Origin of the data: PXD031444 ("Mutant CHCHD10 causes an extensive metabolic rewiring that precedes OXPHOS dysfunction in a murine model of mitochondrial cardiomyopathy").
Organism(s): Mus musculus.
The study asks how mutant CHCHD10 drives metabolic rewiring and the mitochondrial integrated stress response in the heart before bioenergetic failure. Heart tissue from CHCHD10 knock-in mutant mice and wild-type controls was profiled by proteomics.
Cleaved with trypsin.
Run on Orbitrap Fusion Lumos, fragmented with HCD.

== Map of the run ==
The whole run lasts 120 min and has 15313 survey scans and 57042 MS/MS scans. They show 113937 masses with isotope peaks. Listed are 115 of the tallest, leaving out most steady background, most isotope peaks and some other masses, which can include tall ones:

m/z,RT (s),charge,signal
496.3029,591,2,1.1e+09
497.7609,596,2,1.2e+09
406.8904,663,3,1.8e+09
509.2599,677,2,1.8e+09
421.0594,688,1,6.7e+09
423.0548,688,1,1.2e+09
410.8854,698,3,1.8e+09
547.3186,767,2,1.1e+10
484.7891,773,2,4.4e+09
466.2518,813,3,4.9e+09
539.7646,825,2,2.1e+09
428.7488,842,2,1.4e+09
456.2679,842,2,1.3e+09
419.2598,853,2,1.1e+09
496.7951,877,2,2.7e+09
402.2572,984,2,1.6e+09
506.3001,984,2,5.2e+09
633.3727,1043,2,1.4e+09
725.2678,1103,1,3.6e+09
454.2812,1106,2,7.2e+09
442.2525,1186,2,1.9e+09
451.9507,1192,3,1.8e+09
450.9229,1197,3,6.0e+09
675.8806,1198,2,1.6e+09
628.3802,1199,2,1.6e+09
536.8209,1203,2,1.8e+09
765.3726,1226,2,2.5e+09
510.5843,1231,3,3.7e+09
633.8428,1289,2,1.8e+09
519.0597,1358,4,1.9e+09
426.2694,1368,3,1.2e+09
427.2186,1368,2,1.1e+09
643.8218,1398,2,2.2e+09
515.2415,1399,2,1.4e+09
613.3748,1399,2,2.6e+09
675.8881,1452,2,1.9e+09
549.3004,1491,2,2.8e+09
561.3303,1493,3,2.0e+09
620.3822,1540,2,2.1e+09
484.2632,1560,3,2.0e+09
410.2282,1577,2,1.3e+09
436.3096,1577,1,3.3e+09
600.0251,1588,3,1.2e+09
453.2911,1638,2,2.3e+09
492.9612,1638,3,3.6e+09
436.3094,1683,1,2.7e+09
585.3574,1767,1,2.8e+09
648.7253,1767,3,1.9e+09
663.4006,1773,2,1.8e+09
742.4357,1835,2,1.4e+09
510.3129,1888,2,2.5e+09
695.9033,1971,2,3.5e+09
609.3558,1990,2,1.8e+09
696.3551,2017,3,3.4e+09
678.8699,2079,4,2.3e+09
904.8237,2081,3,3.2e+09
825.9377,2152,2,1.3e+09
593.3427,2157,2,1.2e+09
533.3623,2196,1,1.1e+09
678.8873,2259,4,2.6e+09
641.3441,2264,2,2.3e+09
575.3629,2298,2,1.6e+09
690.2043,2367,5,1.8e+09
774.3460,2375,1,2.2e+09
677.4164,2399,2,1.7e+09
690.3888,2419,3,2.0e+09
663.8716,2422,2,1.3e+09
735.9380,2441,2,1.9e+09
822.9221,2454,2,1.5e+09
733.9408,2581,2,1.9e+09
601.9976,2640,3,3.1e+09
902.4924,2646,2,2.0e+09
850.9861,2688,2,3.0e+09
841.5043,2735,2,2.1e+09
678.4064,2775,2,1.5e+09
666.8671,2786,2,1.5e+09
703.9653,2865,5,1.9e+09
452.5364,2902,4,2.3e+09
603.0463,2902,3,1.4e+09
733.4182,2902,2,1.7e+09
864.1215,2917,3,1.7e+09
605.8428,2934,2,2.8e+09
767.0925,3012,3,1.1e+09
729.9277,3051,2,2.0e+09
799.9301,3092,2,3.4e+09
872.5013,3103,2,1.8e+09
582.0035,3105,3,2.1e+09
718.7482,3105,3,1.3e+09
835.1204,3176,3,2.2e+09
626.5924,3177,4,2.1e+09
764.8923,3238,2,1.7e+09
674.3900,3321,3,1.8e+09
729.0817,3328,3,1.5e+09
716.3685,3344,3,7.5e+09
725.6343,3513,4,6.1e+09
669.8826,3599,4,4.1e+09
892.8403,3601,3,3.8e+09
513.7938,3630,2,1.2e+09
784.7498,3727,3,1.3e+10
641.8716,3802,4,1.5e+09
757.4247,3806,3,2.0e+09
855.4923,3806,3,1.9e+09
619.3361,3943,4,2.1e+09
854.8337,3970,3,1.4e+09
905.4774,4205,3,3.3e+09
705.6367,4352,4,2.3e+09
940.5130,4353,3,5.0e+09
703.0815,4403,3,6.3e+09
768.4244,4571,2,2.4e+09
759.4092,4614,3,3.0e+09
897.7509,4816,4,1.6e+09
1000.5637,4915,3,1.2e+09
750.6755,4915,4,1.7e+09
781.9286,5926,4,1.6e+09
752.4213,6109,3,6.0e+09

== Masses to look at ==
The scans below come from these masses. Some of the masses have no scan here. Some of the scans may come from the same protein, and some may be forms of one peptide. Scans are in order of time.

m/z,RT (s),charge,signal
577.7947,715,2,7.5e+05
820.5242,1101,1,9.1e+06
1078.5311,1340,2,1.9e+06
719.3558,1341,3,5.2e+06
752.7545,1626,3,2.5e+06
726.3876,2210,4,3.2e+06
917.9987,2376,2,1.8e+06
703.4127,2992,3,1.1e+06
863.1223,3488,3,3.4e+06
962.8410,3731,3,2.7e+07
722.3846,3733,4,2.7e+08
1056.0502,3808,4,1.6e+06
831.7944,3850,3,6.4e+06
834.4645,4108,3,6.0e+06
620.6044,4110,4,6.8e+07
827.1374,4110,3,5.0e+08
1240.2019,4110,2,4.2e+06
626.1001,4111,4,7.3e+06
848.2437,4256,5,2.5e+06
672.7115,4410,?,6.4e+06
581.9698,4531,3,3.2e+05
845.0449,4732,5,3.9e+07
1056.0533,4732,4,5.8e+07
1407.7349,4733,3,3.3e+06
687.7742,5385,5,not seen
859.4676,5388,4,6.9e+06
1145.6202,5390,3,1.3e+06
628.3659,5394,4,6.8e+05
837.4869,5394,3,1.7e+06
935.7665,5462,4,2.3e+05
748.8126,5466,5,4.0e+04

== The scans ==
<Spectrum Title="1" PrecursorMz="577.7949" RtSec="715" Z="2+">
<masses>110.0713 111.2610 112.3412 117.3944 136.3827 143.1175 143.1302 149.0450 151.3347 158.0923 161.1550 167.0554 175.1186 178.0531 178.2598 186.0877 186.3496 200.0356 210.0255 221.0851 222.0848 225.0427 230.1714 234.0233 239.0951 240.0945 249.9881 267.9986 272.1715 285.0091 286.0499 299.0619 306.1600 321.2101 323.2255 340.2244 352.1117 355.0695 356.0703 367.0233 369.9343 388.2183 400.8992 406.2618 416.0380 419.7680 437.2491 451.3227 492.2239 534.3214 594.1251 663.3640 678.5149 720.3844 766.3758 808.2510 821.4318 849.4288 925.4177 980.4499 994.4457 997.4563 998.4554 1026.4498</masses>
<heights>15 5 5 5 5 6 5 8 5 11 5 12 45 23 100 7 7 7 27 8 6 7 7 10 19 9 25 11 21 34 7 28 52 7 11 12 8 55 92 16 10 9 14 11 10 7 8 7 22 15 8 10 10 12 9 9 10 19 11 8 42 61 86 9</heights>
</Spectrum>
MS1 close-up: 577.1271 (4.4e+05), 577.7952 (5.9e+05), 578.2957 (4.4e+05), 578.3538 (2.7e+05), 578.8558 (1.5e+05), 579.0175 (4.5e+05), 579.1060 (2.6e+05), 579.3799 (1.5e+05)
Fragment ions: 175.1186: y1 +R, 306.1600: y2 +M, 492.2239: y4 +GE, 406.2618: b1 +(+304.21)-T, 534.3214: b2 +Q, 663.3640: b3 +E, 720.3844: b4 +G, 849.4288: b5 +E, 158.0923: y1-NH3, 821.4318: a5
Rank 1: (+304.21)-TQEGEMR
Reliability: 0.99
Source protein: Endoplasmic reticulum aminopeptidase 1 (Erap1, Q9EQH2)

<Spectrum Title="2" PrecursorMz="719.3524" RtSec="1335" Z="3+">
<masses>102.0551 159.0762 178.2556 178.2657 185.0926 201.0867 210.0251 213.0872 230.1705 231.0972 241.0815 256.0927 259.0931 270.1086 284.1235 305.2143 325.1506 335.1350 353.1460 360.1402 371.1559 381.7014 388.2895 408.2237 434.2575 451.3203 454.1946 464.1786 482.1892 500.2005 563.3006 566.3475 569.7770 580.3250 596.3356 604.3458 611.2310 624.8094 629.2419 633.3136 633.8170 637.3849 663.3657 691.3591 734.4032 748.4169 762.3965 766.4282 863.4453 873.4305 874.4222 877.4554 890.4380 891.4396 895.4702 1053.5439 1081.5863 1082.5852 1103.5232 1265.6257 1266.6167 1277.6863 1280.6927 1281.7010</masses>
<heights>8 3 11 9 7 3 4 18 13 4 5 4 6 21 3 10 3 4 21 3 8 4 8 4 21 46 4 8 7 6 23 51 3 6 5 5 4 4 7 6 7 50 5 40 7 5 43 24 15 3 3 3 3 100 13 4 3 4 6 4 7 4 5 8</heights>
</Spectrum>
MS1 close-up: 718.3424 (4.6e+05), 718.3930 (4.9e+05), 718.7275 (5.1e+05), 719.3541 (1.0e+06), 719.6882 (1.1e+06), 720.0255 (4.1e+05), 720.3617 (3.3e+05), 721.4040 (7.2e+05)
Fragment ions: 451.3203: y1 +K(+304.21), 566.3475: y2 +D, 637.3849: y3 +A, 766.4282: y4 +E, 895.4702: y5 +E, 1053.5439: y7 +GT, 1265.6257: y9 +PD, 633.3136: y9^2, 434.2575: b1 +(+304.21)-E, 563.3006: b2 +E, 691.3591: b3 +Q, 762.3965: b4 +A, 891.4396: b5 +E, 1103.5232: b7 +PD, 748.4169: y4-H2O, 877.4554: y5-H2O, 873.4305: b5-H2O, 663.3657: a3, 734.4032: a4, 863.4453: a5, 159.0762: int. GT, 185.0926: int. PD-CO, 201.0867: int. AE, 213.0872: int. PD, 231.0972: int. TE, 241.0815: int. EE-H2O, 259.0931: int. EE, 270.1086: int. PDG, 360.1402: int. TEE, 371.1559: int. PDGT, 500.2005: int. PDGTE, 629.2419: int. PDGTEE, 102.0551: imm E, 305.2143: whole tag, 633.8170: y9^2+i
Rank 1: (+304.21)-EEQAEPDGTEEADK(+304.21)
Reliability: 0.99
Source protein: Myosin-7 (Myh7, Q91Z83)

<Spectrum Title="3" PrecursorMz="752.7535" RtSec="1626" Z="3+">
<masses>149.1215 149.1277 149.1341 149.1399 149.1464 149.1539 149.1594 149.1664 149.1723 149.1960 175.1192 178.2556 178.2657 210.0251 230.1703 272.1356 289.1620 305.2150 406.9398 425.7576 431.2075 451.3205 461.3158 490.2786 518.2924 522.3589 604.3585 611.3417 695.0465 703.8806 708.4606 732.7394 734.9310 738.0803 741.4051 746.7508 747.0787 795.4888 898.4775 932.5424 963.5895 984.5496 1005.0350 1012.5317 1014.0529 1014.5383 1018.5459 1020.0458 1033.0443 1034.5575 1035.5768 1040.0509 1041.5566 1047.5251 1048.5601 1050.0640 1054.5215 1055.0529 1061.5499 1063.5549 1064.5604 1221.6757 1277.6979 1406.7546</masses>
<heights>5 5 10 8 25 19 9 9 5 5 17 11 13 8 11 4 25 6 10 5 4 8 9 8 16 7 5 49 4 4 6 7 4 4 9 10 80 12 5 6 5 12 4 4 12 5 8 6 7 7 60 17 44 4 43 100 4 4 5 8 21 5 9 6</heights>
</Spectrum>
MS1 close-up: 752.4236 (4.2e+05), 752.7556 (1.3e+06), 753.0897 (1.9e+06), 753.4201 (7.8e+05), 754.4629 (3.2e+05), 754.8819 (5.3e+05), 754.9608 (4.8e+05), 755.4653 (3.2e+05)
Fragment ions: 175.1192: y1 +R, 289.1620: y2 +N, 425.7576: y4^2 +K(+304.21)E, 490.2786: y5^2 +E, 1221.6757: y7 +IE, 611.3417: y7^2, 898.4775: y13^2, 461.3158: b1 +(+304.21)-R, 1035.5768: b7, 518.2924: b7^2, 1277.6979: b9 +IE, 1406.7546: b10 +E, 703.8806: b10^2, 984.5496: b12^2 +K(+304.21)E, 272.1356: y2-NH3, 1018.5459: b7-NH3, 746.7508: precursor-H2O^3, 747.0787: precursor-NH3^3, 305.2150: whole tag
Rank 1: (+304.21)-RLASTSDIEEK(+304.21)ENR
Reliability: 0.90
Source protein: Protein phosphatase 1 regulatory subunit 12A (Ppp1r12a, Q9DBR7)

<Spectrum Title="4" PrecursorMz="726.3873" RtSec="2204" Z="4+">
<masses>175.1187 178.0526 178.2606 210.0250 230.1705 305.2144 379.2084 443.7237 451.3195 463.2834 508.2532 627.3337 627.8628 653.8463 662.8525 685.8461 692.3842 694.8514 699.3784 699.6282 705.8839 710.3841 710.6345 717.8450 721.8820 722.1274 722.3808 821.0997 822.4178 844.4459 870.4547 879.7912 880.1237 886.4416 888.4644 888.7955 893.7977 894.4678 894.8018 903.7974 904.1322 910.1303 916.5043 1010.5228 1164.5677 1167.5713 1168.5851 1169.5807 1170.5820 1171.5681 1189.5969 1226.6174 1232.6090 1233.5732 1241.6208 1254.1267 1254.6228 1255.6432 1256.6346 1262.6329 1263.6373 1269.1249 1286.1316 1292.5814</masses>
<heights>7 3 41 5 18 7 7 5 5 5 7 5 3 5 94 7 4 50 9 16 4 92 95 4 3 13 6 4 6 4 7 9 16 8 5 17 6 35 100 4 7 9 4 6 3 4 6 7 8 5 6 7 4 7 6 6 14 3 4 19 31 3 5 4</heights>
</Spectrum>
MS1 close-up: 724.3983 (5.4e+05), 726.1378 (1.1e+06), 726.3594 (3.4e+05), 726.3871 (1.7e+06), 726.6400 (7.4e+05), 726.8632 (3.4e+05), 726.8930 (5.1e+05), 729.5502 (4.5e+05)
Fragment ions: 175.1187: y1 +R, 379.2084: y3 +FG, 508.2532: y4 +E, 463.2834: b2 +(+304.21)-SA, 822.4178: b5 +ETE, 627.8628: b6^2 +K(+304.21), 692.3842: b7^2 +E, 910.1303: b16^3, 710.3841: precursor-CH4SO^4, 721.8820: precursor-H2O^4, 722.1274: precursor-NH3^4, 305.2144: whole tag, 710.6345: precursor-CH4SO^4+i, 722.3808: precursor-NH3^4+i
Rank 1: (+304.21)-SAETEK(+304.21)EMATM(+15.99)K(+304.21)EEFGR
Reliability: 0.65
Alternative assignments: (+304.21)-SAETEK(+304.21)EM(+15.99)ATMK(+304.21)EEFGR (confidence 0.20)
Too few site-determining ions to place the modification firmly.
Source protein: Myosin-7 (Myh7, Q91Z83)

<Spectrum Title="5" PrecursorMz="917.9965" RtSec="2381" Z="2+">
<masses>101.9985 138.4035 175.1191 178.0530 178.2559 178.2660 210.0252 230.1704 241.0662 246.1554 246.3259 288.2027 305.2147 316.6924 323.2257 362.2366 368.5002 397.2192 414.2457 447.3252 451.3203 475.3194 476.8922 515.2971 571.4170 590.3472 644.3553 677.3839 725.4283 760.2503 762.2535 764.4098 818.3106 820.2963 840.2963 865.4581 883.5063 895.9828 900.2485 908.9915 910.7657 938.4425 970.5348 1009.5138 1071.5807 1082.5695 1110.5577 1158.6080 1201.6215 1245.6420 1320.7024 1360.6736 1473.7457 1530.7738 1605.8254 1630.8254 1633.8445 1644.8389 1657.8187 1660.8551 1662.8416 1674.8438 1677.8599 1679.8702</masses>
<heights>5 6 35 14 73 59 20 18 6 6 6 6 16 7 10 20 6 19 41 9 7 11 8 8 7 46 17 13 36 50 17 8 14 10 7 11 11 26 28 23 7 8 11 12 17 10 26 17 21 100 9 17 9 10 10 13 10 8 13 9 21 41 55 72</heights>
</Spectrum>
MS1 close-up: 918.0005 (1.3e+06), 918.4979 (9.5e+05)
Fragment ions: 175.1191: y1 +R, 246.1554: y2 +A, 414.2457: y4 +PA, 515.2971: y5 +T, 725.4283: y7 +PL, 883.5063: y9 +GT, 970.5348: y10 +S, 1071.5807: y11 +T, 1158.6080: y12 +S, 1245.6420: y13 +S, 1360.6736: y14 +D, 1473.7457: y15 +L, 362.2366: b1 +(+304.21)-G, 475.3194: b2 +L, 590.3472: b3 +D, 677.3839: b4 +S, 764.4098: b5 +S, 865.4581: b6 +T, 1009.5138: b8 +SG, 1110.5577: b9 +T, 1320.7024: b11 +PL, 1660.8551: b15, 397.2192: y4-NH3, 447.3252: a2, 1082.5695: a9, 908.9915: precursor-H2O^2, 305.2147: whole tag
Rank 1: (+304.21)-GLDSSTSGTPLTPAAR
Reliability: 0.99
Source protein: Nuclear distribution protein nudE homolog 1 (Nde1, Q9CZA6)

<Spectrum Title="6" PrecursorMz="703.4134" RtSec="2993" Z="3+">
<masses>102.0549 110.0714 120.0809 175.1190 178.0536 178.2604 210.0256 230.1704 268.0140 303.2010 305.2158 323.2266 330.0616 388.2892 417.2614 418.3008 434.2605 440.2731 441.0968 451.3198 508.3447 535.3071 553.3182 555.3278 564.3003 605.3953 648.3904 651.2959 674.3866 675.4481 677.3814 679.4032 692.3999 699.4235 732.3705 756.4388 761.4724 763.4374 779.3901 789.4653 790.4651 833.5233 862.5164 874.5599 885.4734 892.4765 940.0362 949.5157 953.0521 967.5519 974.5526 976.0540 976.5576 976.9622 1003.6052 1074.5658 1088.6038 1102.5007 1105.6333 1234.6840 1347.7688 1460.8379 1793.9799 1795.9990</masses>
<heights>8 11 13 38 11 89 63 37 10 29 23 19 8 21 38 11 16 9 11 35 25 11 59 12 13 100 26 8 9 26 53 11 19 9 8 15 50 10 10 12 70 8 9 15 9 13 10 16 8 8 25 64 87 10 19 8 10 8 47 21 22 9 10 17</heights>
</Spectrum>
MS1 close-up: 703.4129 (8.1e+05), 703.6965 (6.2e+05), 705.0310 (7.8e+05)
Fragment ions: 175.1190: y1 +R, 440.2731: y5^2, 1105.6333: y7 +PE, 553.3182: y7^2, 1234.6840: y8 +E, 1347.7688: y9 +I, 674.3866: y9^2, 1460.8379: y10 +I, 434.2605: b1 +(+304.21)-E, 535.3071: b2 +T, 648.3904: b3 +L, 761.4724: b4 +I, 874.5599: b5 +I, 1003.6052: b6 +E, 967.5519: b12^2, 862.5164: y5-NH3, 1088.6038: y7-NH3, 102.0549: imm E, 305.2158: whole tag
Rank 1: (+304.21)-ETLIIEPEK(+304.21)NASR
Reliability: 0.99
Source protein: Protein phosphatase 1 regulatory subunit 12A (Ppp1r12a, Q9DBR7)

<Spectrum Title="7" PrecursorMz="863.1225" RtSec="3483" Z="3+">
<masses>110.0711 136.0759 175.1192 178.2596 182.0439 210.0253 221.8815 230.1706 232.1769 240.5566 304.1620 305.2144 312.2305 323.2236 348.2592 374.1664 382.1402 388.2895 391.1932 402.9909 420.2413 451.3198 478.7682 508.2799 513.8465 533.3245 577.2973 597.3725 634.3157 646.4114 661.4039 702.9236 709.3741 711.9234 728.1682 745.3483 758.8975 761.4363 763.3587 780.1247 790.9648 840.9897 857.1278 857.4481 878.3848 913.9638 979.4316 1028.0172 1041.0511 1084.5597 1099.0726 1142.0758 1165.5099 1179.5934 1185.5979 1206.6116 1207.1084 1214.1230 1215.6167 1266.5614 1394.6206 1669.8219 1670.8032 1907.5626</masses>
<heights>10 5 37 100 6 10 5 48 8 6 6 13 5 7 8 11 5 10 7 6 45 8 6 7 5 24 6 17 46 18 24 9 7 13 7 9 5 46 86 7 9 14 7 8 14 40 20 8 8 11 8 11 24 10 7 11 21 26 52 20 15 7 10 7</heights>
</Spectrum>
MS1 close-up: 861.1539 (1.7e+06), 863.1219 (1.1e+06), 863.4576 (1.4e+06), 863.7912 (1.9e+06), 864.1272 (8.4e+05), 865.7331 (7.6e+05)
Fragment ions: 175.1192: y1 +R, 304.1620: y2 +E, 391.1932: y3 +S, 577.2973: y5 +SV, 634.3157: y6 +G, 763.3587: y7 +E, 878.3848: y8 +D, 979.4316: y9 +T, 1165.5099: y10 +W, 1266.5614: y11 +T, 1394.6206: y12 +Q, 913.9638: y13^2 +K(+304.21), 1028.0172: y15^2 +ID, 1084.5597: y16^2 +L, 420.2413: b1 +(+304.21)-D, 533.3245: b2 +L, 646.4114: b3 +I, 761.4363: b4 +D, 597.3725: b5^2 +K(+304.21), 661.4039: b6^2 +Q, 711.9234: b7^2 +T, 374.1664: y3-NH3, 745.3483: y7-H2O, 702.9236: b7-H2O^2, 857.4481: precursor-NH3^3, 305.2144: whole tag
Rank 1: (+304.21)-DLIDK(+304.21)QTWTDEGSVSER
Reliability: 0.99
Source protein: Endoplasmic reticulum aminopeptidase 1 (Erap1, Q9EQH2)

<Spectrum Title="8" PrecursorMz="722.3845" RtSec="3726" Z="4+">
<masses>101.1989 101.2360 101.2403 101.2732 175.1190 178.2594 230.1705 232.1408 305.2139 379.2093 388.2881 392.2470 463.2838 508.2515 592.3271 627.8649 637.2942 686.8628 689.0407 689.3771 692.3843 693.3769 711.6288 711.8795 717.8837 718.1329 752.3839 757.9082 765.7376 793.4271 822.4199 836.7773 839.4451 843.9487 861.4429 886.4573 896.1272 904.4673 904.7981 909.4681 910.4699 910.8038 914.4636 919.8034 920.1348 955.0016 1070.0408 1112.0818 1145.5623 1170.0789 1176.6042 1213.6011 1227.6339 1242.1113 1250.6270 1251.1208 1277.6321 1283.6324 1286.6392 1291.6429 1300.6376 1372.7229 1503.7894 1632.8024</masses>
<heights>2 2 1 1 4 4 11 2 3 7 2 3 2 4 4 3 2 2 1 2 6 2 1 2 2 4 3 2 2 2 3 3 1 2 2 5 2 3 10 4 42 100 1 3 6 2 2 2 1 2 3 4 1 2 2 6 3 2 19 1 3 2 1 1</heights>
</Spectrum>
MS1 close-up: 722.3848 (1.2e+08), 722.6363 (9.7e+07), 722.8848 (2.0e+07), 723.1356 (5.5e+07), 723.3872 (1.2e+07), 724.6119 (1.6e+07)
Fragment ions: 175.1190: y1 +R, 232.1408: y2 +G, 379.2093: y3 +F, 508.2515: y4 +E, 637.2942: y5 +E, 1372.7229: y9, 686.8628: y9^2, 752.3839: y10^2 +M, 1632.8024: y11 +E, 689.0407: y12^3 +K(+304.21), 765.7376: y14^3 +TE, 392.2470: b1 +(+304.21)-S, 463.2838: b2 +A, 592.3271: b3 +E, 693.3769: b4 +T, 822.4199: b5 +E, 627.8649: b6^2 +K(+304.21), 692.3843: b7^2 +E, 757.9082: b8^2 +M, 793.4271: b9^2 +A, 843.9487: b10^2 +T, 909.4681: b11^2 +M, 836.7773: b14^3 +K(+304.21)EE, 717.8837: precursor-H2O^4, 718.1329: precursor-NH3^4, 305.2139: whole tag, 689.3771: y12^3+i
Rank 1: (+304.21)-SAETEK(+304.21)EMATMK(+304.21)EEFGR
Reliability: 0.99
Source protein: Myosin-7 (Myh7, Q91Z83)

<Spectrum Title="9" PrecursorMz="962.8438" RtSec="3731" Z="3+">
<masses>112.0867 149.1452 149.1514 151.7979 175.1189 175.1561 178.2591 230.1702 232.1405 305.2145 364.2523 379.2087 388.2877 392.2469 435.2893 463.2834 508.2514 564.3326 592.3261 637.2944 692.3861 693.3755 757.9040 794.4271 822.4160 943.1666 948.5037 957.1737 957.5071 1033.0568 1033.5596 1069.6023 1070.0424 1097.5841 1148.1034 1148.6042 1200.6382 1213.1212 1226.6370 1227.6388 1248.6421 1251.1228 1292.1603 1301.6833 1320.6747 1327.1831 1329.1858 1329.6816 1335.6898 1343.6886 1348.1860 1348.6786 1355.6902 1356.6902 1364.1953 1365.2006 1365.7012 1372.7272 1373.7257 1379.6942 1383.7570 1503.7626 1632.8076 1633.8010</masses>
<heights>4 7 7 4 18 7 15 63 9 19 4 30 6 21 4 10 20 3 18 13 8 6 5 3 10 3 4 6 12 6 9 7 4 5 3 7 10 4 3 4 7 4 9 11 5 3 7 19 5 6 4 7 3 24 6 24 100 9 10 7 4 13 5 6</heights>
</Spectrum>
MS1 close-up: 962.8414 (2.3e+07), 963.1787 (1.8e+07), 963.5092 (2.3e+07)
The same neutral mass as scan 8, at another charge and at about the same time. Recurring here: scan 8's b8^2, y1, y2, y3, y4, y5, y9 and y11.
Fragment ions: 175.1189: y1 +R, 232.1405: y2 +G, 379.2087: y3 +F, 508.2514: y4 +E, 637.2944: y5 +E, 1069.6023: y6 +K(+304.21), 1200.6382: y7 +M, 1301.6833: y8 +T, 1372.7272: y9 +A, 1503.7626: y10 +M, 1632.8076: y11 +E, 1033.0568: y12^2 +K(+304.21), 1097.5841: y13^2 +E, 1148.1034: y14^2 +T, 392.2469: b1 +(+304.21)-S, 463.2834: b2 +A, 592.3261: b3 +E, 693.3755: b4 +T, 822.4160: b5 +E, 1383.7570: b7 +K(+304.21)E, 692.3861: b7^2, 757.9040: b8^2 +M, 1355.6902: y9-NH3, 1348.1860: b16-NH3^2, 364.2523: a1, 435.2893: a2, 564.3326: a3, 794.4271: a5, 957.1737: precursor-NH3^3, 112.0867: imm R-NH3, 305.2145: whole tag, 957.5071: precursor-NH3^3+i, 1033.5596: y12^2+i, 1148.6042: y14^2+i, 1348.6786: b16-NH3^2+i, 1373.7257: y9+i, 1633.8010: y11+i
Rank 1: (+304.21)-SAETEK(+304.21)EMATMK(+304.21)EEFGR
Reliability: 0.99
Source protein: Myosin-7 (Myh7, Q91Z83)

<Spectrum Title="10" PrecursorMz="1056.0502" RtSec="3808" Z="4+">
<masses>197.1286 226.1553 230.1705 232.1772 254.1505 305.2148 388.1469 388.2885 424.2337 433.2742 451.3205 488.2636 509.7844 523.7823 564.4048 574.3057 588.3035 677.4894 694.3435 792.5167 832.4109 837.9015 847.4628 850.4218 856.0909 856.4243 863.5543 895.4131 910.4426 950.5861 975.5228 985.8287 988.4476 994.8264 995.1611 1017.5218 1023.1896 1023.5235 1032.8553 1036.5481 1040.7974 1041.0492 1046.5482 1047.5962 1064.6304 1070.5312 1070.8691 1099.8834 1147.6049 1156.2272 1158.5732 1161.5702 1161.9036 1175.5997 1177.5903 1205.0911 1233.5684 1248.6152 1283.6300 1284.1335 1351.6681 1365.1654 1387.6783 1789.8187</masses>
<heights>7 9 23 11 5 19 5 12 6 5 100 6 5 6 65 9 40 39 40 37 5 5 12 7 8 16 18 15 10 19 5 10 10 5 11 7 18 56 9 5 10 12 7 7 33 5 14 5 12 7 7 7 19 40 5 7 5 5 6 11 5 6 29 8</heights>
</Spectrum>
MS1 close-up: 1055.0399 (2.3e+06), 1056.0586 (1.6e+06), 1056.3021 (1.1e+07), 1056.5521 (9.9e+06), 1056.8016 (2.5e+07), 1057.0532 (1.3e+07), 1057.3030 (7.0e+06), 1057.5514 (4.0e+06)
Fragment ions: 451.3205: y1 +K(+304.21), 564.4048: y2 +L, 677.4894: y3 +L, 792.5167: y4 +D, 863.5543: y5 +A, 950.5861: y6 +S, 1064.6304: y7 +N, 433.2742: b1 +(+304.21)-Q, 847.4628: b4 +REE, 424.2337: b4^2, 975.5228: b5 +Q, 488.2636: b5^2, 1046.5482: b6 +A, 523.7823: b6^2, 1175.5997: b7 +E, 588.3035: b7^2, 1387.6783: b9 +PD, 694.3435: b9^2, 837.9015: b12^2 +GTE, 1047.5962: y7-NH3, 1158.5732: b7-NH3, 1147.6049: a7, 388.1469: int. NSAD, 305.2148: whole tag
Rank 1: (+304.21)-QREEQAEPDGTEEADK(+304.21)SAYLMGLNSADLLK(+304.21)
Reliability: 0.90
Source protein: Myosin-7 (Myh7, Q91Z83)

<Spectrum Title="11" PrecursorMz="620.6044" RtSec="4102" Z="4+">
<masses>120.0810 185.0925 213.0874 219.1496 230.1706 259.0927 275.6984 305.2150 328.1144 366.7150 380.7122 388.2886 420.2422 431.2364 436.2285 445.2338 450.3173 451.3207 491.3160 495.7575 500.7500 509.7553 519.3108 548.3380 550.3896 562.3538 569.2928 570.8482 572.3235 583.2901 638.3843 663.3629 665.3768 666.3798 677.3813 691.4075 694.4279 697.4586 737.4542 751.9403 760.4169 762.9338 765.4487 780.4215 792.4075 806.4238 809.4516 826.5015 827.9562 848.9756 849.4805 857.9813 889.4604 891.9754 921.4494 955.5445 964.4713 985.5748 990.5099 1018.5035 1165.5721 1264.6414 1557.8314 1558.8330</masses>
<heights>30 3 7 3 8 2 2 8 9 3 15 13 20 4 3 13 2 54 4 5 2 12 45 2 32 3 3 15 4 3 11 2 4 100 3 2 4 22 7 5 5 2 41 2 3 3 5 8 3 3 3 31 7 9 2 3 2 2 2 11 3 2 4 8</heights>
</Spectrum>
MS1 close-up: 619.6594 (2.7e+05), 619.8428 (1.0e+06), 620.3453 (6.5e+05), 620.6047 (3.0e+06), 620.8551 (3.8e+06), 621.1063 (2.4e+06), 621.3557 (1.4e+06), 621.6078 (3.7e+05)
Fragment ions: 451.3207: y1 +K(+304.21), 550.3896: y2 +V, 275.6984: y2^2, 697.4586: y3 +F, 826.5015: y4 +E, 955.5445: y5 +E, 694.4279: y6^2 +K(+304.21), 751.9403: y7^2 +D, 809.4516: y8^2 +D, 857.9813: y9^2 +P, 572.3235: y9^3, 420.2422: b1 +(+304.21)-D, 519.3108: b2 +V, 666.3798: b3 +F, 765.4487: b4 +V, 762.9338: b8^2, 891.9754: b10^2 +EE, 848.9756: y9-H2O^2, 491.3160: a2, 638.3843: a3, 737.4542: a4, 185.0925: int. PD-CO, 213.0874: int. PD, 259.0927: int. EE, 328.1144: int. PDD, 548.3380: int. DK(+304.21), 562.3538: int. K(+304.21)E, 663.3629: int. DDK(+304.21), 677.3813: int. DK(+304.21)E, 760.4169: int. PDDK(+304.21), 792.4075: int. DDK(+304.21)E, 806.4238: int. DK(+304.21)EE, 889.4604: int. PDDK(+304.21)E, 1018.5035: int. PDDK(+304.21)EE, 120.0810: imm F, 305.2150: whole tag, 849.4805: y9-H2O^2+i
Rank 1: (+304.21)-DVFVPDDK(+304.21)EEFVK(+304.21)
Reliability: 0.99
Source protein: Myosin-7 (Myh7, Q91Z83)

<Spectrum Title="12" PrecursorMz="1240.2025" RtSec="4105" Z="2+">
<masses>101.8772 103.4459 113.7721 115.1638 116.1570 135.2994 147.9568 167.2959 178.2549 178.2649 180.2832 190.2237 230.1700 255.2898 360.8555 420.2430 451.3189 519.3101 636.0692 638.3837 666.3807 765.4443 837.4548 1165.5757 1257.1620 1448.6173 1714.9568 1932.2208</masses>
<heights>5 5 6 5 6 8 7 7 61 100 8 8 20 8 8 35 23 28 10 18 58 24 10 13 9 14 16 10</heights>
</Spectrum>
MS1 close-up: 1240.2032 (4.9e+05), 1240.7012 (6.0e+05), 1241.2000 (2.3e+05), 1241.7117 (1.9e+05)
The same neutral mass as scan 11, at another charge and at about the same time. Recurring here: that scan's b1, b2, b3, b4 and y1.
Fragment ions: 451.3189: y1 +K(+304.21), 1714.9568: y9, 420.2430: b1 +(+304.21)-D, 519.3101: b2 +V, 666.3807: b3 +F, 765.4443: b4 +V, 638.3837: a3
Rank 1: (+304.21)-DVFVPDDK(+304.21)EEFVK(+304.21)
Reliability: 0.90
Source protein: Myosin-7 (Myh7, Q91Z83)

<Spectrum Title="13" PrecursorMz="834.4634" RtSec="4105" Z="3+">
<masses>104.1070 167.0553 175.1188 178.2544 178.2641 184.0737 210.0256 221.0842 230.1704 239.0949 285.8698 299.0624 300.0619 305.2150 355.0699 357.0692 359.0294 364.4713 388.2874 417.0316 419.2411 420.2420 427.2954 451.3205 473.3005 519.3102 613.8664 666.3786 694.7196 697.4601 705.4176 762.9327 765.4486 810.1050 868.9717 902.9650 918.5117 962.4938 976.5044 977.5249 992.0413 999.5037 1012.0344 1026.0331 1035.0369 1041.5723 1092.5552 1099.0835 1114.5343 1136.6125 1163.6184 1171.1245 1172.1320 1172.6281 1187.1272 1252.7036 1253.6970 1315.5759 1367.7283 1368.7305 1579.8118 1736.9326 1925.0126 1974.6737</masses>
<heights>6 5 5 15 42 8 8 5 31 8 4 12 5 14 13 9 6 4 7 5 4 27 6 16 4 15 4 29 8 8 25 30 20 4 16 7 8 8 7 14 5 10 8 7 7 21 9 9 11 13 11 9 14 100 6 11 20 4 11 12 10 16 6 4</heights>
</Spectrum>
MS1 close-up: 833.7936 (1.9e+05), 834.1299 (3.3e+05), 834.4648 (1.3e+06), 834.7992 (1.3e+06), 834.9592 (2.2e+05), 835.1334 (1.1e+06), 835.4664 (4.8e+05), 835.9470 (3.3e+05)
Against scan 12, the neutral mass is about 21.98 Da heavier. Shared peaks include that scan's b1, b2, b3, b4 and y1. Shifted by that mass: that scan's y9 to 1736.9326.
Fragment ions: 451.3205: y1 +K(+304.21), 697.4601: y3 +FV, 705.4176: y6^2 +K(+304.21)E(+21.98)E, 1736.9326: y9 +PDD, 868.9717: y9^2, 918.5117: y10^2 +V, 992.0413: y11^2 +F, 1041.5723: y12^2 +V, 694.7196: y12^3, 420.2420: b1 +(+304.21)-D, 519.3102: b2 +V, 666.3786: b3 +F, 765.4486: b4 +V, 977.5249: b6 +PD, 1092.5552: b7 +D, 762.9327: b8^2 +K(+304.21), 902.9650: b10^2 +E(+21.98)E, 976.5044: b11^2 +F, 1026.0331: b12^2 +V, 305.2150: whole tag
Rank 1: (+304.21)-DVFVPDDK(+304.21)EEFVK(+304.21) with a sodium ion in place of a proton (+21.982 Da) (unlocalised)
Reliability: 0.90
Source protein: Myosin-7 (Myh7, Q91Z83)

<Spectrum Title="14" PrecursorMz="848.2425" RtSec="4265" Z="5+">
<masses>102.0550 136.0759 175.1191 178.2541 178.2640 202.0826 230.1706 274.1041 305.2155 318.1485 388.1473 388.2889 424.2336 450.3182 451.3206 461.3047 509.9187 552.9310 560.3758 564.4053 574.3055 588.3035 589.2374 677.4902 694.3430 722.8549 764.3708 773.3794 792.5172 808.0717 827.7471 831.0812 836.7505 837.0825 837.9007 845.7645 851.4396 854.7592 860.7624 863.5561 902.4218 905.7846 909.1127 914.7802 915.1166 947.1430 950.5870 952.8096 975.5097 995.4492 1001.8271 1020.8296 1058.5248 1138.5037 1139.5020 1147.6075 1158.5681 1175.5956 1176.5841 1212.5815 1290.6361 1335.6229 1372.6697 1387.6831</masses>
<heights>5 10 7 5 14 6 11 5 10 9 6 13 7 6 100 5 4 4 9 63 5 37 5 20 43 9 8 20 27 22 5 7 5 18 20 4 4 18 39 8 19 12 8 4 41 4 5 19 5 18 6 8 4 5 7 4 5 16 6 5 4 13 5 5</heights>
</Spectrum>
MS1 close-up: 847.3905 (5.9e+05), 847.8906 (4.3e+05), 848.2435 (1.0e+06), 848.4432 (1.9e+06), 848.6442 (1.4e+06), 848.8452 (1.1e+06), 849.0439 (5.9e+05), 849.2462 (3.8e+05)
Against scan 10, this peptide measures about 16.00 Da heavier. Shared peaks include that scan's b9^2, b12^2, y1, y2, y3, y4, y5 and y6.
Fragment ions: 451.3206: y1 +K(+304.21), 564.4053: y2 +L, 677.4902: y3 +L, 792.5172: y4 +D, 863.5561: y5 +A, 950.5870: y6 +S, 424.2336: b4^2, 1175.5956: b7 +QAE, 588.3035: b7^2, 1387.6831: b9 +PD, 694.3430: b9^2, 722.8549: b10^2 +G, 773.3794: b11^2 +T, 837.9007: b12^2 +E, 902.4218: b13^2 +E, 995.4492: b15^2 +AD, 808.0717: b16^3 +K(+304.21), 837.0825: b17^3 +S, 1290.6361: b18^2 +A, 860.7624: b18^3, 915.1166: b19^3 +Y, 952.8096: b20^3 +L, 1001.8271: b21^3 +M(+15.99), 1020.8296: b22^3 +G, 1058.5248: b23^3 +L, 1158.5681: b7-NH3, 764.3708: b11-H2O^2, 1147.6075: a7, 202.0826: int. NS, 274.1041: int. DGT, 318.1485: int. LM(+15.99)G, 388.1473: int. NSAD, 102.0550: imm E, 136.0759: imm Y, 305.2155: whole tag
Rank 1: (+304.21)-QREEQAEPDGTEEADK(+304.21)SAYLM(+15.99)GLNSADLLK(+304.21)
Reliability: 0.99
Source protein: Myosin-7 (Myh7, Q91Z83)

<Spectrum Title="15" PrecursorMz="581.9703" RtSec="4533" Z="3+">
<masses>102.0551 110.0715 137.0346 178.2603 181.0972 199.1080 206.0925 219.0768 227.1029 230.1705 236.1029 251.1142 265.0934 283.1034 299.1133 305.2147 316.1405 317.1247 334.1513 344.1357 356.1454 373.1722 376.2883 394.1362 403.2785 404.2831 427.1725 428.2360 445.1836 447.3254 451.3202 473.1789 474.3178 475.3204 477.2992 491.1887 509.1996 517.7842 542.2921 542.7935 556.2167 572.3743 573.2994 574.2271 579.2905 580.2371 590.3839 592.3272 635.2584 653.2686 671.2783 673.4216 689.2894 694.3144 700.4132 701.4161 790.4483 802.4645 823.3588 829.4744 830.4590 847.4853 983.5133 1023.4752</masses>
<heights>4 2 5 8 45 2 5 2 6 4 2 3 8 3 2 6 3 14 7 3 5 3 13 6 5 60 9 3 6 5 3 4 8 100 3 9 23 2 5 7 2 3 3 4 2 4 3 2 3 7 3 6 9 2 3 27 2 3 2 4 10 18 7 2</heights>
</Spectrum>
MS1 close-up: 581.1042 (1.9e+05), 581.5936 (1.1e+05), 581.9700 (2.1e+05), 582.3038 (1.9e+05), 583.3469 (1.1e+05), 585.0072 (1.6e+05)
Fragment ions: 579.2905: y4, 694.3144: y5 +D, 823.3588: y6 +E, 1023.4752: y8 +SL, 477.2992: b2 +(+304.21)-AT, 590.3839: b3 +I, 572.3743: b3-H2O, 790.4483: b5-H2O, 102.0551: imm E, 305.2147: whole tag
Rank 1: (+304.21)-ATIMSLEDFEQR
Reliability: 0.90
Source protein: Nuclear distribution protein nudE homolog 1 (Nde1, Q9CZA6)

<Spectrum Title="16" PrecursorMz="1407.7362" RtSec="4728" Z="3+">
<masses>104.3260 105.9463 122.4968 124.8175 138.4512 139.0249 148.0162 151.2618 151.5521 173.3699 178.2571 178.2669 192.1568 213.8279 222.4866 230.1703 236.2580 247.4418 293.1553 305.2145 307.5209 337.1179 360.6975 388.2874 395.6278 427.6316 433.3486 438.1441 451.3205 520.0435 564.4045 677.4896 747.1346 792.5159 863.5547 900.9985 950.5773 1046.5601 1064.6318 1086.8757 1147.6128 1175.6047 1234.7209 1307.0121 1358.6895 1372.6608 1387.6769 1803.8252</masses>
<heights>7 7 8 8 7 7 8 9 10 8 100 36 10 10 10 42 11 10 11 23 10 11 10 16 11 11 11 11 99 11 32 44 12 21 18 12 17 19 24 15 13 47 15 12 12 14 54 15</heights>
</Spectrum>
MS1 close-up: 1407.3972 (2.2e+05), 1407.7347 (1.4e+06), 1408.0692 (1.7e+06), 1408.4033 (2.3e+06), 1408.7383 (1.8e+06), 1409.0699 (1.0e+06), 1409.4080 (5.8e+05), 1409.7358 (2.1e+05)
The same neutral mass as scan 10, at another charge, but 15 min later. Shared peaks include that scan's b9, y1, y2, y3, y4, y5, y6 and y7.
Fragment ions: 451.3205: y1 +K(+304.21), 564.4045: y2 +L, 677.4896: y3 +L, 792.5159: y4 +D, 863.5547: y5 +A, 950.5773: y6 +S, 1064.6318: y7 +N, 1234.7209: y9 +GL, 1046.5601: b6, 1175.6047: b7 +E, 1387.6769: b9 +PD, 1803.8252: b13, 305.2145: whole tag
Rank 1: (+304.21)-QREEQAEPDGTEEADK(+304.21)SAYLMGLNSADLLK(+304.21)
Reliability: 0.90
Source protein: Myosin-7 (Myh7, Q91Z83)

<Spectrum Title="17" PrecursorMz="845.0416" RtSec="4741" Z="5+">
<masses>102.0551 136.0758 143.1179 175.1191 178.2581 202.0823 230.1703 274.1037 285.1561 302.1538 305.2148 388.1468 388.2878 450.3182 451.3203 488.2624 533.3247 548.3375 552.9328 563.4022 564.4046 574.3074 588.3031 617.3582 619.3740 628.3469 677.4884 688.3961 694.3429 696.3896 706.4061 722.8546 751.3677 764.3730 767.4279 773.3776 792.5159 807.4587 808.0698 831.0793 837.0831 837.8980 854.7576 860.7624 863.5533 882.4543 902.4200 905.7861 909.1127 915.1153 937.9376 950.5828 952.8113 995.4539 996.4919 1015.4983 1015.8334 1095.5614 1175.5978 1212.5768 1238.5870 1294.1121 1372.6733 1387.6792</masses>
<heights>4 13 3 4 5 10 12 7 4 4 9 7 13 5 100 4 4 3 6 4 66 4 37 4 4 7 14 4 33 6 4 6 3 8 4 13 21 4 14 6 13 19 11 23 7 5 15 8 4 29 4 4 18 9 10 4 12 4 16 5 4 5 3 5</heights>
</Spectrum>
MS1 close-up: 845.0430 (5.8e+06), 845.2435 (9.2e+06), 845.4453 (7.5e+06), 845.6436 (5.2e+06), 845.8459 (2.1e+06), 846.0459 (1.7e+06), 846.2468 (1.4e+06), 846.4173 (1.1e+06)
The same neutral mass as scan 10, at another charge, but 16 min later. Recurring here: that scan's b9^2, b12^2, y1, y2, y3, y4, y5 and y6.
Fragment ions: 451.3203: y1 +K(+304.21), 564.4046: y2 +L, 677.4884: y3 +L, 792.5159: y4 +D, 863.5533: y5 +A, 950.5828: y6 +S, 488.2624: b5^2, 1175.5978: b7 +AE, 588.3031: b7^2, 1387.6792: b9 +PD, 694.3429: b9^2, 722.8546: b10^2 +G, 773.3776: b11^2 +T, 837.8980: b12^2 +E, 902.4200: b13^2 +E, 937.9376: b14^2 +A, 995.4539: b15^2 +D, 808.0698: b16^3 +K(+304.21), 837.0831: b17^3 +S, 860.7624: b18^3 +A, 915.1153: b19^3 +Y, 952.8113: b20^3 +L, 996.4919: b21^3 +M, 1015.4983: b22^3 +G, 764.3730: b11-H2O^2, 202.0823: int. NS, 274.1037: int. DGT, 285.1561: int. GLN, 302.1538: int. LMG, 388.1468: int. NSAD, 548.3375: int. DK(+304.21), 619.3740: int. ADK(+304.21), 706.4061: int. ADK(+304.21)S, 102.0551: imm E, 136.0758: imm Y, 305.2148: whole tag, 1015.8334: b22^3+i
Rank 1: (+304.21)-QREEQAEPDGTEEADK(+304.21)SAYLMGLNSADLLK(+304.21)
Reliability: 0.99
Source protein: Myosin-7 (Myh7, Q91Z83)

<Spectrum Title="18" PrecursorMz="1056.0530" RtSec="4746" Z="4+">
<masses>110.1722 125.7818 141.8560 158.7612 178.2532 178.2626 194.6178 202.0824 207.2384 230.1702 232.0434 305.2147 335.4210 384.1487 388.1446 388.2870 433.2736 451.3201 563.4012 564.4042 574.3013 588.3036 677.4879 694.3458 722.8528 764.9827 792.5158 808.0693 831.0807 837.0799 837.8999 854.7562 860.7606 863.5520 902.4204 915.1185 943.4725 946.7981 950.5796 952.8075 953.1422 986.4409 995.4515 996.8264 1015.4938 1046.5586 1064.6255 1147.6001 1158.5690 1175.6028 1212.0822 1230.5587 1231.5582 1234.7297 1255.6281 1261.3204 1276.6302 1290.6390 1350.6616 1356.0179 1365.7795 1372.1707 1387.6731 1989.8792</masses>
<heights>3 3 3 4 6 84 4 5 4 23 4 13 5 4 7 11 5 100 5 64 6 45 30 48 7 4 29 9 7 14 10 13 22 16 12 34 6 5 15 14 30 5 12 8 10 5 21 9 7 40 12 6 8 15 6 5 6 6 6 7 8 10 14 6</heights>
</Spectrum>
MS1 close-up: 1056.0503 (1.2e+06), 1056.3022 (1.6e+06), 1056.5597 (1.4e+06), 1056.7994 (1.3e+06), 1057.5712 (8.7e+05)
Same neutral mass as scan 16, at another charge and at about the same time. Recurring here: scan 16's y1, y2, y3, y4, y5, y6, y7 and y9.
Fragment ions: 451.3201: y1 +K(+304.21), 564.4042: y2 +L, 677.4879: y3 +L, 792.5158: y4 +D, 863.5520: y5 +A, 950.5796: y6 +S, 1064.6255: y7 +N, 1234.7297: y9 +GL, 1365.7795: y10 +M, 433.2736: b1 +(+304.21)-Q, 1046.5586: b6, 1175.6028: b7 +E, 588.3036: b7^2, 1387.6731: b9 +PD, 694.3458: b9^2, 722.8528: b10^2 +G, 837.8999: b12^2 +TE, 902.4204: b13^2 +E, 1989.8792: b15 +AD, 995.4515: b15^2, 808.0693: b16^3 +K(+304.21), 837.0799: b17^3 +S, 1290.6390: b18^2 +A, 860.7606: b18^3, 1372.1707: b19^2 +Y, 915.1185: b19^3, 952.8075: b20^3 +L, 1015.4938: b22^3 +MG, 1158.5690: b7-NH3, 1255.6281: b8-NH3, 986.4409: b15-H2O^2, 1147.6001: a7, 202.0824: int. NS, 388.1446: int. NSAD, 305.2147: whole tag, 953.1422: b20^3+i
Rank 1: (+304.21)-QREEQAEPDGTEEADK(+304.21)SAYLMGLNSADLLK(+304.21)
Reliability: 0.99
Source protein: Myosin-7 (Myh7, Q91Z83)

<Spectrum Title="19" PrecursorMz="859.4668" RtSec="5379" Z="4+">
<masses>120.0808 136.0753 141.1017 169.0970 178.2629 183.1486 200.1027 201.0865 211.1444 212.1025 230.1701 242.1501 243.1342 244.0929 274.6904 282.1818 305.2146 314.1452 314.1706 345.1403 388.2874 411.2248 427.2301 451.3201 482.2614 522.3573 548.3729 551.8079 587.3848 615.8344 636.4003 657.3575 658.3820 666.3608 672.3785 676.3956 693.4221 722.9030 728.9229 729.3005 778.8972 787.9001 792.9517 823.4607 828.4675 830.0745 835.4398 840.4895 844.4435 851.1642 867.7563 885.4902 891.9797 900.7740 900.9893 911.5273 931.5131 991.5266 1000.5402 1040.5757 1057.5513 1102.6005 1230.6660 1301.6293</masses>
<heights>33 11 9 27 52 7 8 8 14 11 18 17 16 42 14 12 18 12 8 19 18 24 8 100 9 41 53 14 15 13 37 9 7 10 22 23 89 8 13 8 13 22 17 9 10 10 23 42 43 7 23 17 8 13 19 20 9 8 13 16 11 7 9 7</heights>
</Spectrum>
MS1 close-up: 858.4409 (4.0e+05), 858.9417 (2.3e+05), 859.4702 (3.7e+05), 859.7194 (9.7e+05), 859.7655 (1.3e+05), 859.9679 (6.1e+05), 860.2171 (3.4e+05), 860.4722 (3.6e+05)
Fragment ions: 451.3201: y1 +K(+304.21), 522.3573: y2 +A, 636.4003: y3 +N, 693.4221: y4 +G, 840.4895: y5 +F, 911.5273: y6 +A, 1040.5757: y7 +E, 244.0929: b2 +DQ, 345.1403: b3 +T, 931.5131: b6 +PGK(+304.21), 666.3608: b10^2, 787.9001: b12^2 +DQ, 844.4435: b13^2 +I, 900.9893: b14^2 +I, 1000.5402: b16^2 +QA, 1057.5513: b17^2 +N, 676.3956: y4-NH3, 823.4607: y5-NH3, 657.3575: b10-H2O^2, 778.8972: b12-H2O^2, 835.4398: b13-H2O^2, 891.9797: b14-H2O^2, 991.5266: b16-H2O^2, 141.1017: int. PA-CO, 169.0970: int. PA, 200.1027: int. QA, 201.0865: int. EA, 212.1025: int. NP, 242.1501: int. QI, 243.1342: int. LE, 282.1818: int. PAL, 314.1452: int. QAN, 314.1706: int. ALE, 411.2248: int. PALE, 427.2301: int. IQAN, 482.2614: int. PALEA, 587.3848: int. PGK(+304.21), 120.0808: imm F, 305.2146: whole tag
Rank 1: DQTPGK(+304.21)GTLEDQIIQANPALEAFGNAK(+304.21)
Reliability: 0.99
Source protein: Myosin-7 (Myh7, Q91Z83)

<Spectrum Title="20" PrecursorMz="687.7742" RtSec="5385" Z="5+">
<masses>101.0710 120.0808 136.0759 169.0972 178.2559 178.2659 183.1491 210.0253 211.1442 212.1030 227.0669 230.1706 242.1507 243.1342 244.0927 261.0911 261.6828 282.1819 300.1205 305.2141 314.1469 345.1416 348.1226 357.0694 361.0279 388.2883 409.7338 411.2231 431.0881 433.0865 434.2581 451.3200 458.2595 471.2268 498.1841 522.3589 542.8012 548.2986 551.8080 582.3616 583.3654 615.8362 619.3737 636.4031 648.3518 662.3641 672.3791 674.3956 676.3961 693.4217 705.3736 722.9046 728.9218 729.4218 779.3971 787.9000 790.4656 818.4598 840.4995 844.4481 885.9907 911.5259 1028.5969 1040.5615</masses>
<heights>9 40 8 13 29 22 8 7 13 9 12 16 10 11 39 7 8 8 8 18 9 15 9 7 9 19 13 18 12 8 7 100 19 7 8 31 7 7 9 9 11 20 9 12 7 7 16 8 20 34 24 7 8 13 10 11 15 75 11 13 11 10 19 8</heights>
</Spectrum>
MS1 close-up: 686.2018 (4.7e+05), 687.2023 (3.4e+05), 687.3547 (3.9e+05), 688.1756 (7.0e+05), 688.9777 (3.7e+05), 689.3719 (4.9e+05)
Same neutral mass as scan 19, at another charge and at about the same time. Shared peaks include that scan's b13^2, y1, y2, y3, y4, y5, y6 and y7.
Fragment ions: 451.3200: y1 +K(+304.21), 522.3589: y2 +A, 261.6828: y2^2, 636.4031: y3 +N, 693.4217: y4 +G, 840.4995: y5 +F, 911.5259: y6 +A, 1040.5615: y7 +E, 244.0927: b2 +DQ, 345.1416: b3 +T, 787.9000: b12^2, 844.4481: b13^2 +I, 619.3737: y3-NH3, 676.3961: y4-NH3, 227.0669: b2-NH3, 779.3971: b12-NH3^2, 282.1819: int. PAL, 314.1469: int. QAN, 411.2231: int. PALE, 101.0710: imm Q, 120.0808: imm F, 305.2141: whole tag
Rank 1: DQTPGK(+304.21)GTLEDQIIQANPALEAFGNAK(+304.21)
Reliability: 0.90
Source protein: Myosin-7 (Myh7, Q91Z83)

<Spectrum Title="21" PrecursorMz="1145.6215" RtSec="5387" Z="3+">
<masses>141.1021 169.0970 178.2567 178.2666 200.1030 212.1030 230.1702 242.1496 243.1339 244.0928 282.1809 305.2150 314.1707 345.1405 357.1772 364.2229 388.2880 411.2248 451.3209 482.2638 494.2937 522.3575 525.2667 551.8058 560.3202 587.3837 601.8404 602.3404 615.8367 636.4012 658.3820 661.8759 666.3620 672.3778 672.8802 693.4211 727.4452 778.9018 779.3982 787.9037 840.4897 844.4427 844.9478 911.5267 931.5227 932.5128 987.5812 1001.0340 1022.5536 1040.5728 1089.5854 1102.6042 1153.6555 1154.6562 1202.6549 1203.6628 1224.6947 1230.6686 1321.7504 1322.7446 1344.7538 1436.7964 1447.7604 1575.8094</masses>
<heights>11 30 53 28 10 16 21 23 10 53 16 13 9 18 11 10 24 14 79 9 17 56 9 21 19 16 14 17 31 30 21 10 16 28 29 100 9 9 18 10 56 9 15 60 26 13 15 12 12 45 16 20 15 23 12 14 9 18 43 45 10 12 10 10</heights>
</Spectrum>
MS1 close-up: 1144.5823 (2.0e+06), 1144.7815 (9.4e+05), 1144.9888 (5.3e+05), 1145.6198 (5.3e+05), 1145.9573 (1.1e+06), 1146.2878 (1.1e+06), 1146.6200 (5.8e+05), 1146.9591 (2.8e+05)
Same neutral mass as scan 19, in a different charge state and at about the same time. Shared peaks include scan 19's b13^2, y1, y2, y3, y4, y5, y6 and y7.
Fragment ions: 451.3209: y1 +K(+304.21), 522.3575: y2 +A, 636.4012: y3 +N, 693.4211: y4 +G, 840.4897: y5 +F, 911.5267: y6 +A, 1040.5728: y7 +E, 1153.6555: y8 +L, 1224.6947: y9 +A, 1321.7504: y10 +P, 244.0928: b2 +DQ, 345.1405: b3 +T, 931.5227: b6 +PGK(+304.21), 1089.5854: b8 +GT, 601.8404: b9^2 +L, 666.3620: b10^2 +E, 787.9037: b12^2 +DQ, 844.4427: b13^2 +I, 1022.5536: y7-H2O, 778.9018: b12-H2O^2, 779.3982: b12-NH3^2, 141.1021: int. PA-CO, 169.0970: int. PA, 200.1030: int. QA, 212.1030: int. NP, 242.1496: int. QI, 243.1339: int. LE, 282.1809: int. PAL, 314.1707: int. ALE, 357.1772: int. DQI, 411.2248: int. PALE, 482.2638: int. PALEA, 587.3837: int. PGK(+304.21), 305.2150: whole tag, 602.3404: b9^2+i, 844.9478: b13^2+i, 1322.7446: y10+i
Rank 1: DQTPGK(+304.21)GTLEDQIIQANPALEAFGNAK(+304.21)
Reliability: 0.99
Source protein: Myosin-7 (Myh7, Q91Z83)

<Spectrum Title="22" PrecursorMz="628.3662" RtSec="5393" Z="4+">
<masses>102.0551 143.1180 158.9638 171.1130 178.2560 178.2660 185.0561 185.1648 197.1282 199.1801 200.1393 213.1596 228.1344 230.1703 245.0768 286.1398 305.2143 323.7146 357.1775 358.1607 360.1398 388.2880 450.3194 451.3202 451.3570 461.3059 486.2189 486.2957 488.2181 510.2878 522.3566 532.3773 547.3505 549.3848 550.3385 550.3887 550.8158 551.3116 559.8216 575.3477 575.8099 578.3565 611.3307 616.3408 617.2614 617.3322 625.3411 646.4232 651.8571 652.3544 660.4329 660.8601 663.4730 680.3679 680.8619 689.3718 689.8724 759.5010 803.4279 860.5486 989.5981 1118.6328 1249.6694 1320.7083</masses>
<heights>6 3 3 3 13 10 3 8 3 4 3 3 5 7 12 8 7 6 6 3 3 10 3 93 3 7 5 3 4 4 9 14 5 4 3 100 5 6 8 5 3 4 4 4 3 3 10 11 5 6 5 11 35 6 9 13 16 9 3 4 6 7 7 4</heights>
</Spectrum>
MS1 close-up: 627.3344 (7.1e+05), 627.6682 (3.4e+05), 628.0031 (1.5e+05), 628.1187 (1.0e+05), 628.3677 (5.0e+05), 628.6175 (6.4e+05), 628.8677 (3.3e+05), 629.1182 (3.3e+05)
Fragment ions: 451.3202: y1 +K(+304.21), 550.3887: y2 +V, 663.4730: y3 +I, 532.3773: b2 +VK(+304.21), 646.4232: b3 +N, 323.7146: b3^2, 759.5010: b4 +L, 860.5486: b5 +T, 989.5981: b6 +E, 1118.6328: b7 +E, 559.8216: b7^2, 1249.6694: b8 +M, 625.3411: b8^2, 1320.7083: b9 +A, 660.8601: b9^2, 689.3718: b10^2 +G, 803.4279: b12^2 +LD, 486.2957: b6-H2O^2, 550.8158: b7-H2O^2, 551.3116: b7-NH3^2, 616.3408: b8-H2O^2, 651.8571: b9-H2O^2, 652.3544: b9-NH3^2, 680.3679: b10-H2O^2, 680.8619: b10-NH3^2, 143.1180: int. GL-CO, 171.1130: int. GL, 185.1648: int. IV-CO, 200.1393: int. NL-CO, 213.1596: int. IV, 228.1344: int. NL, 245.0768: int. DE, 286.1398: int. GLD, 357.1775: int. AGLD, 358.1607: int. LDE, 360.1398: int. TEE, 547.3505: int. K(+304.21)N, 660.4329: int. K(+304.21)NL, 102.0551: imm E, 305.2143: whole tag, 689.8724: b10^2+i
Rank 1: VK(+304.21)NLTEEMAGLDEIIVK(+304.21)
Reliability: 0.99
Source protein: Myosin-7 (Myh7, Q91Z83)

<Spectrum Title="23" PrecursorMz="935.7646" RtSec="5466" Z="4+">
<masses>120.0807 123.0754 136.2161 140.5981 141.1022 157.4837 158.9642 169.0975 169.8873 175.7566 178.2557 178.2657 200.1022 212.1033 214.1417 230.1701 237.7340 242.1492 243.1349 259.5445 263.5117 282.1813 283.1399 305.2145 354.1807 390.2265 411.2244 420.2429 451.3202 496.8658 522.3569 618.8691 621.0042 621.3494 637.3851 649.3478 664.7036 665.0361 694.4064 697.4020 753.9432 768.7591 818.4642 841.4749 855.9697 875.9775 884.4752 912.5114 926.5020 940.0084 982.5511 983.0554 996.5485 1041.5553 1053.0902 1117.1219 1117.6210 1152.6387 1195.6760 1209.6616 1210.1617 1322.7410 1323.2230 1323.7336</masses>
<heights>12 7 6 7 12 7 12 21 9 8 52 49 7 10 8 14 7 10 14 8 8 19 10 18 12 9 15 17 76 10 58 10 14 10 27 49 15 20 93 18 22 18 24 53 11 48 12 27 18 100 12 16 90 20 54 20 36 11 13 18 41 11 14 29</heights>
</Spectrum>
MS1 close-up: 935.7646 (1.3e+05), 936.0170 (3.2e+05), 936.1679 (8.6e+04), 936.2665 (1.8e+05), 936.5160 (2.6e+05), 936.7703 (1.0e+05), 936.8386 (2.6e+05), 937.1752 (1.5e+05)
Fragment ions: 451.3202: y1 +K(+304.21), 522.3569: y2 +A, 637.3851: y3 +N(+0.98), 694.4064: y4 +G, 841.4749: y5 +F, 912.5114: y6 +A, 1041.5553: y7 +E, 1322.7410: y10 +PAL, 420.2429: b1 +(+304.21)-D, 649.3478: b3 +QT, 697.4020: b8^2, 753.9432: b9^2 +L, 818.4642: b10^2 +E, 875.9775: b11^2 +D, 940.0084: b12^2 +Q, 996.5485: b13^2 +I, 1053.0902: b14^2 +I, 1117.1219: b15^2 +Q, 1152.6387: b16^2 +A, 1209.6616: b17^2 +N, 621.3494: a3, 141.1022: int. PA-CO, 169.0975: int. PA, 200.1022: int. QA, 212.1033: int. NP, 242.1492: int. QI, 243.1349: int. LE, 282.1813: int. PAL, 283.1399: int. ANP, 354.1807: int. ANPA, 411.2244: int. PALE, 120.0807: imm F, 305.2145: whole tag, 1117.6210: b15^2+i, 1210.1617: b17^2+i
Rank 1: (+304.21)-DQTPGK(+304.21)GTLEDQIIQANPALEAFGN(+0.98)AK(+304.21)
Reliability: 0.99
Source protein: Myosin-7 (Myh7, Q91Z83)

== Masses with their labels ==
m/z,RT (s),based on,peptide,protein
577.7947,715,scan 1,(+304.21)-TQEGEMR,Erap1
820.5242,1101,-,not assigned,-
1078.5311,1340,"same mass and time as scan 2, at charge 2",(+304.21)-EEQAEPDGTEEADK(+304.21),Myh7
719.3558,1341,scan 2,(+304.21)-EEQAEPDGTEEADK(+304.21),Myh7
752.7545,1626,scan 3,(+304.21)-RLASTSDIEEK(+304.21)ENR,Ppp1r12a
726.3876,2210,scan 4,(+304.21)-SAETEK(+304.21)EMATM(+15.99)K(+304.21)EEFGR (site uncertain),Myh7
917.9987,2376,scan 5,(+304.21)-GLDSSTSGTPLTPAAR,Nde1
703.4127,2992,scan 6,(+304.21)-ETLIIEPEK(+304.21)NASR,Ppp1r12a
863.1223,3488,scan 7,(+304.21)-DLIDK(+304.21)QTWTDEGSVSER,Erap1
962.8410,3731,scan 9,(+304.21)-SAETEK(+304.21)EMATMK(+304.21)EEFGR,Myh7
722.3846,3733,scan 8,(+304.21)-SAETEK(+304.21)EMATMK(+304.21)EEFGR,Myh7
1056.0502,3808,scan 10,(+304.21)-QREEQAEPDGTEEADK(+304.21)SAYLMGLNSADLLK(+304.21),Myh7
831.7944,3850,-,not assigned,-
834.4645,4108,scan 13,(+304.21)-DVFVPDDK(+304.21)EEFVK(+304.21) with a sodium ion in place of a proton (+21.982 Da); the site is not settled,Myh7
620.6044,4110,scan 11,(+304.21)-DVFVPDDK(+304.21)EEFVK(+304.21),Myh7
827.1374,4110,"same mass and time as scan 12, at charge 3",(+304.21)-DVFVPDDK(+304.21)EEFVK(+304.21),Myh7
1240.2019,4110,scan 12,(+304.21)-DVFVPDDK(+304.21)EEFVK(+304.21),Myh7
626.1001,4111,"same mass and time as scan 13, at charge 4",(+304.21)-DVFVPDDK(+304.21)EEFVK(+304.21) + a sodium ion in place of a proton (+21.982 Da) (site open),Myh7
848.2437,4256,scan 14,(+304.21)-QREEQAEPDGTEEADK(+304.21)SAYLM(+15.99)GLNSADLLK(+304.21),Myh7
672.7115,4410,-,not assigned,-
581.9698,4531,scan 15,(+304.21)-ATIMSLEDFEQR,Nde1
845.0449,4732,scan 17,(+304.21)-QREEQAEPDGTEEADK(+304.21)SAYLMGLNSADLLK(+304.21),Myh7
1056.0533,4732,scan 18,(+304.21)-QREEQAEPDGTEEADK(+304.21)SAYLMGLNSADLLK(+304.21),Myh7
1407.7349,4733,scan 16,(+304.21)-QREEQAEPDGTEEADK(+304.21)SAYLMGLNSADLLK(+304.21),Myh7
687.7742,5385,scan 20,DQTPGK(+304.21)GTLEDQIIQANPALEAFGNAK(+304.21),Myh7
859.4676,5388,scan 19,DQTPGK(+304.21)GTLEDQIIQANPALEAFGNAK(+304.21),Myh7
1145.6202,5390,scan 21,DQTPGK(+304.21)GTLEDQIIQANPALEAFGNAK(+304.21),Myh7
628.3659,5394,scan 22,VK(+304.21)NLTEEMAGLDEIIVK(+304.21),Myh7
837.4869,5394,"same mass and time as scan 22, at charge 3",VK(+304.21)NLTEEMAGLDEIIVK(+304.21),Myh7
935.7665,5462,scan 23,(+304.21)-DQTPGK(+304.21)GTLEDQIIQANPALEAFGN(+0.98)AK(+304.21),Myh7
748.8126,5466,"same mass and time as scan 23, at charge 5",(+304.21)-DQTPGK(+304.21)GTLEDQIIQANPALEAFGN(+0.98)AK(+304.21),Myh7

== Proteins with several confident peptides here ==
- Scans 1 and 7: 2 peptides of Endoplasmic reticulum aminopeptidase 1 (Erap1, Q9EQH2). These scans cover residues 158-164 and 698-714 of its 930 residues.
- Scans 2, 4, 8, 9, 10, 11, 12, 13, 14, 16, 17, 18, 19, 20, 21, 22 and 23: 6 peptides of Myosin-7 (Myh7, Q91Z83). These scans cover residues 36-48, 208-234, 368-397, 842-858 and 975-991 of its 1935 residues.
- Scans 3 and 6: 2 peptides of Protein phosphatase 1 regulatory subunit 12A (Ppp1r12a, Q9DBR7). These scans cover residues 321-333 and 504-517 of its 1029 residues.
- Scans 5 and 15: 2 peptides of Nuclear distribution protein nudE homolog 1 (Nde1, Q9CZA6). These scans cover residues 130-141 and 235-250 of its 344 residues.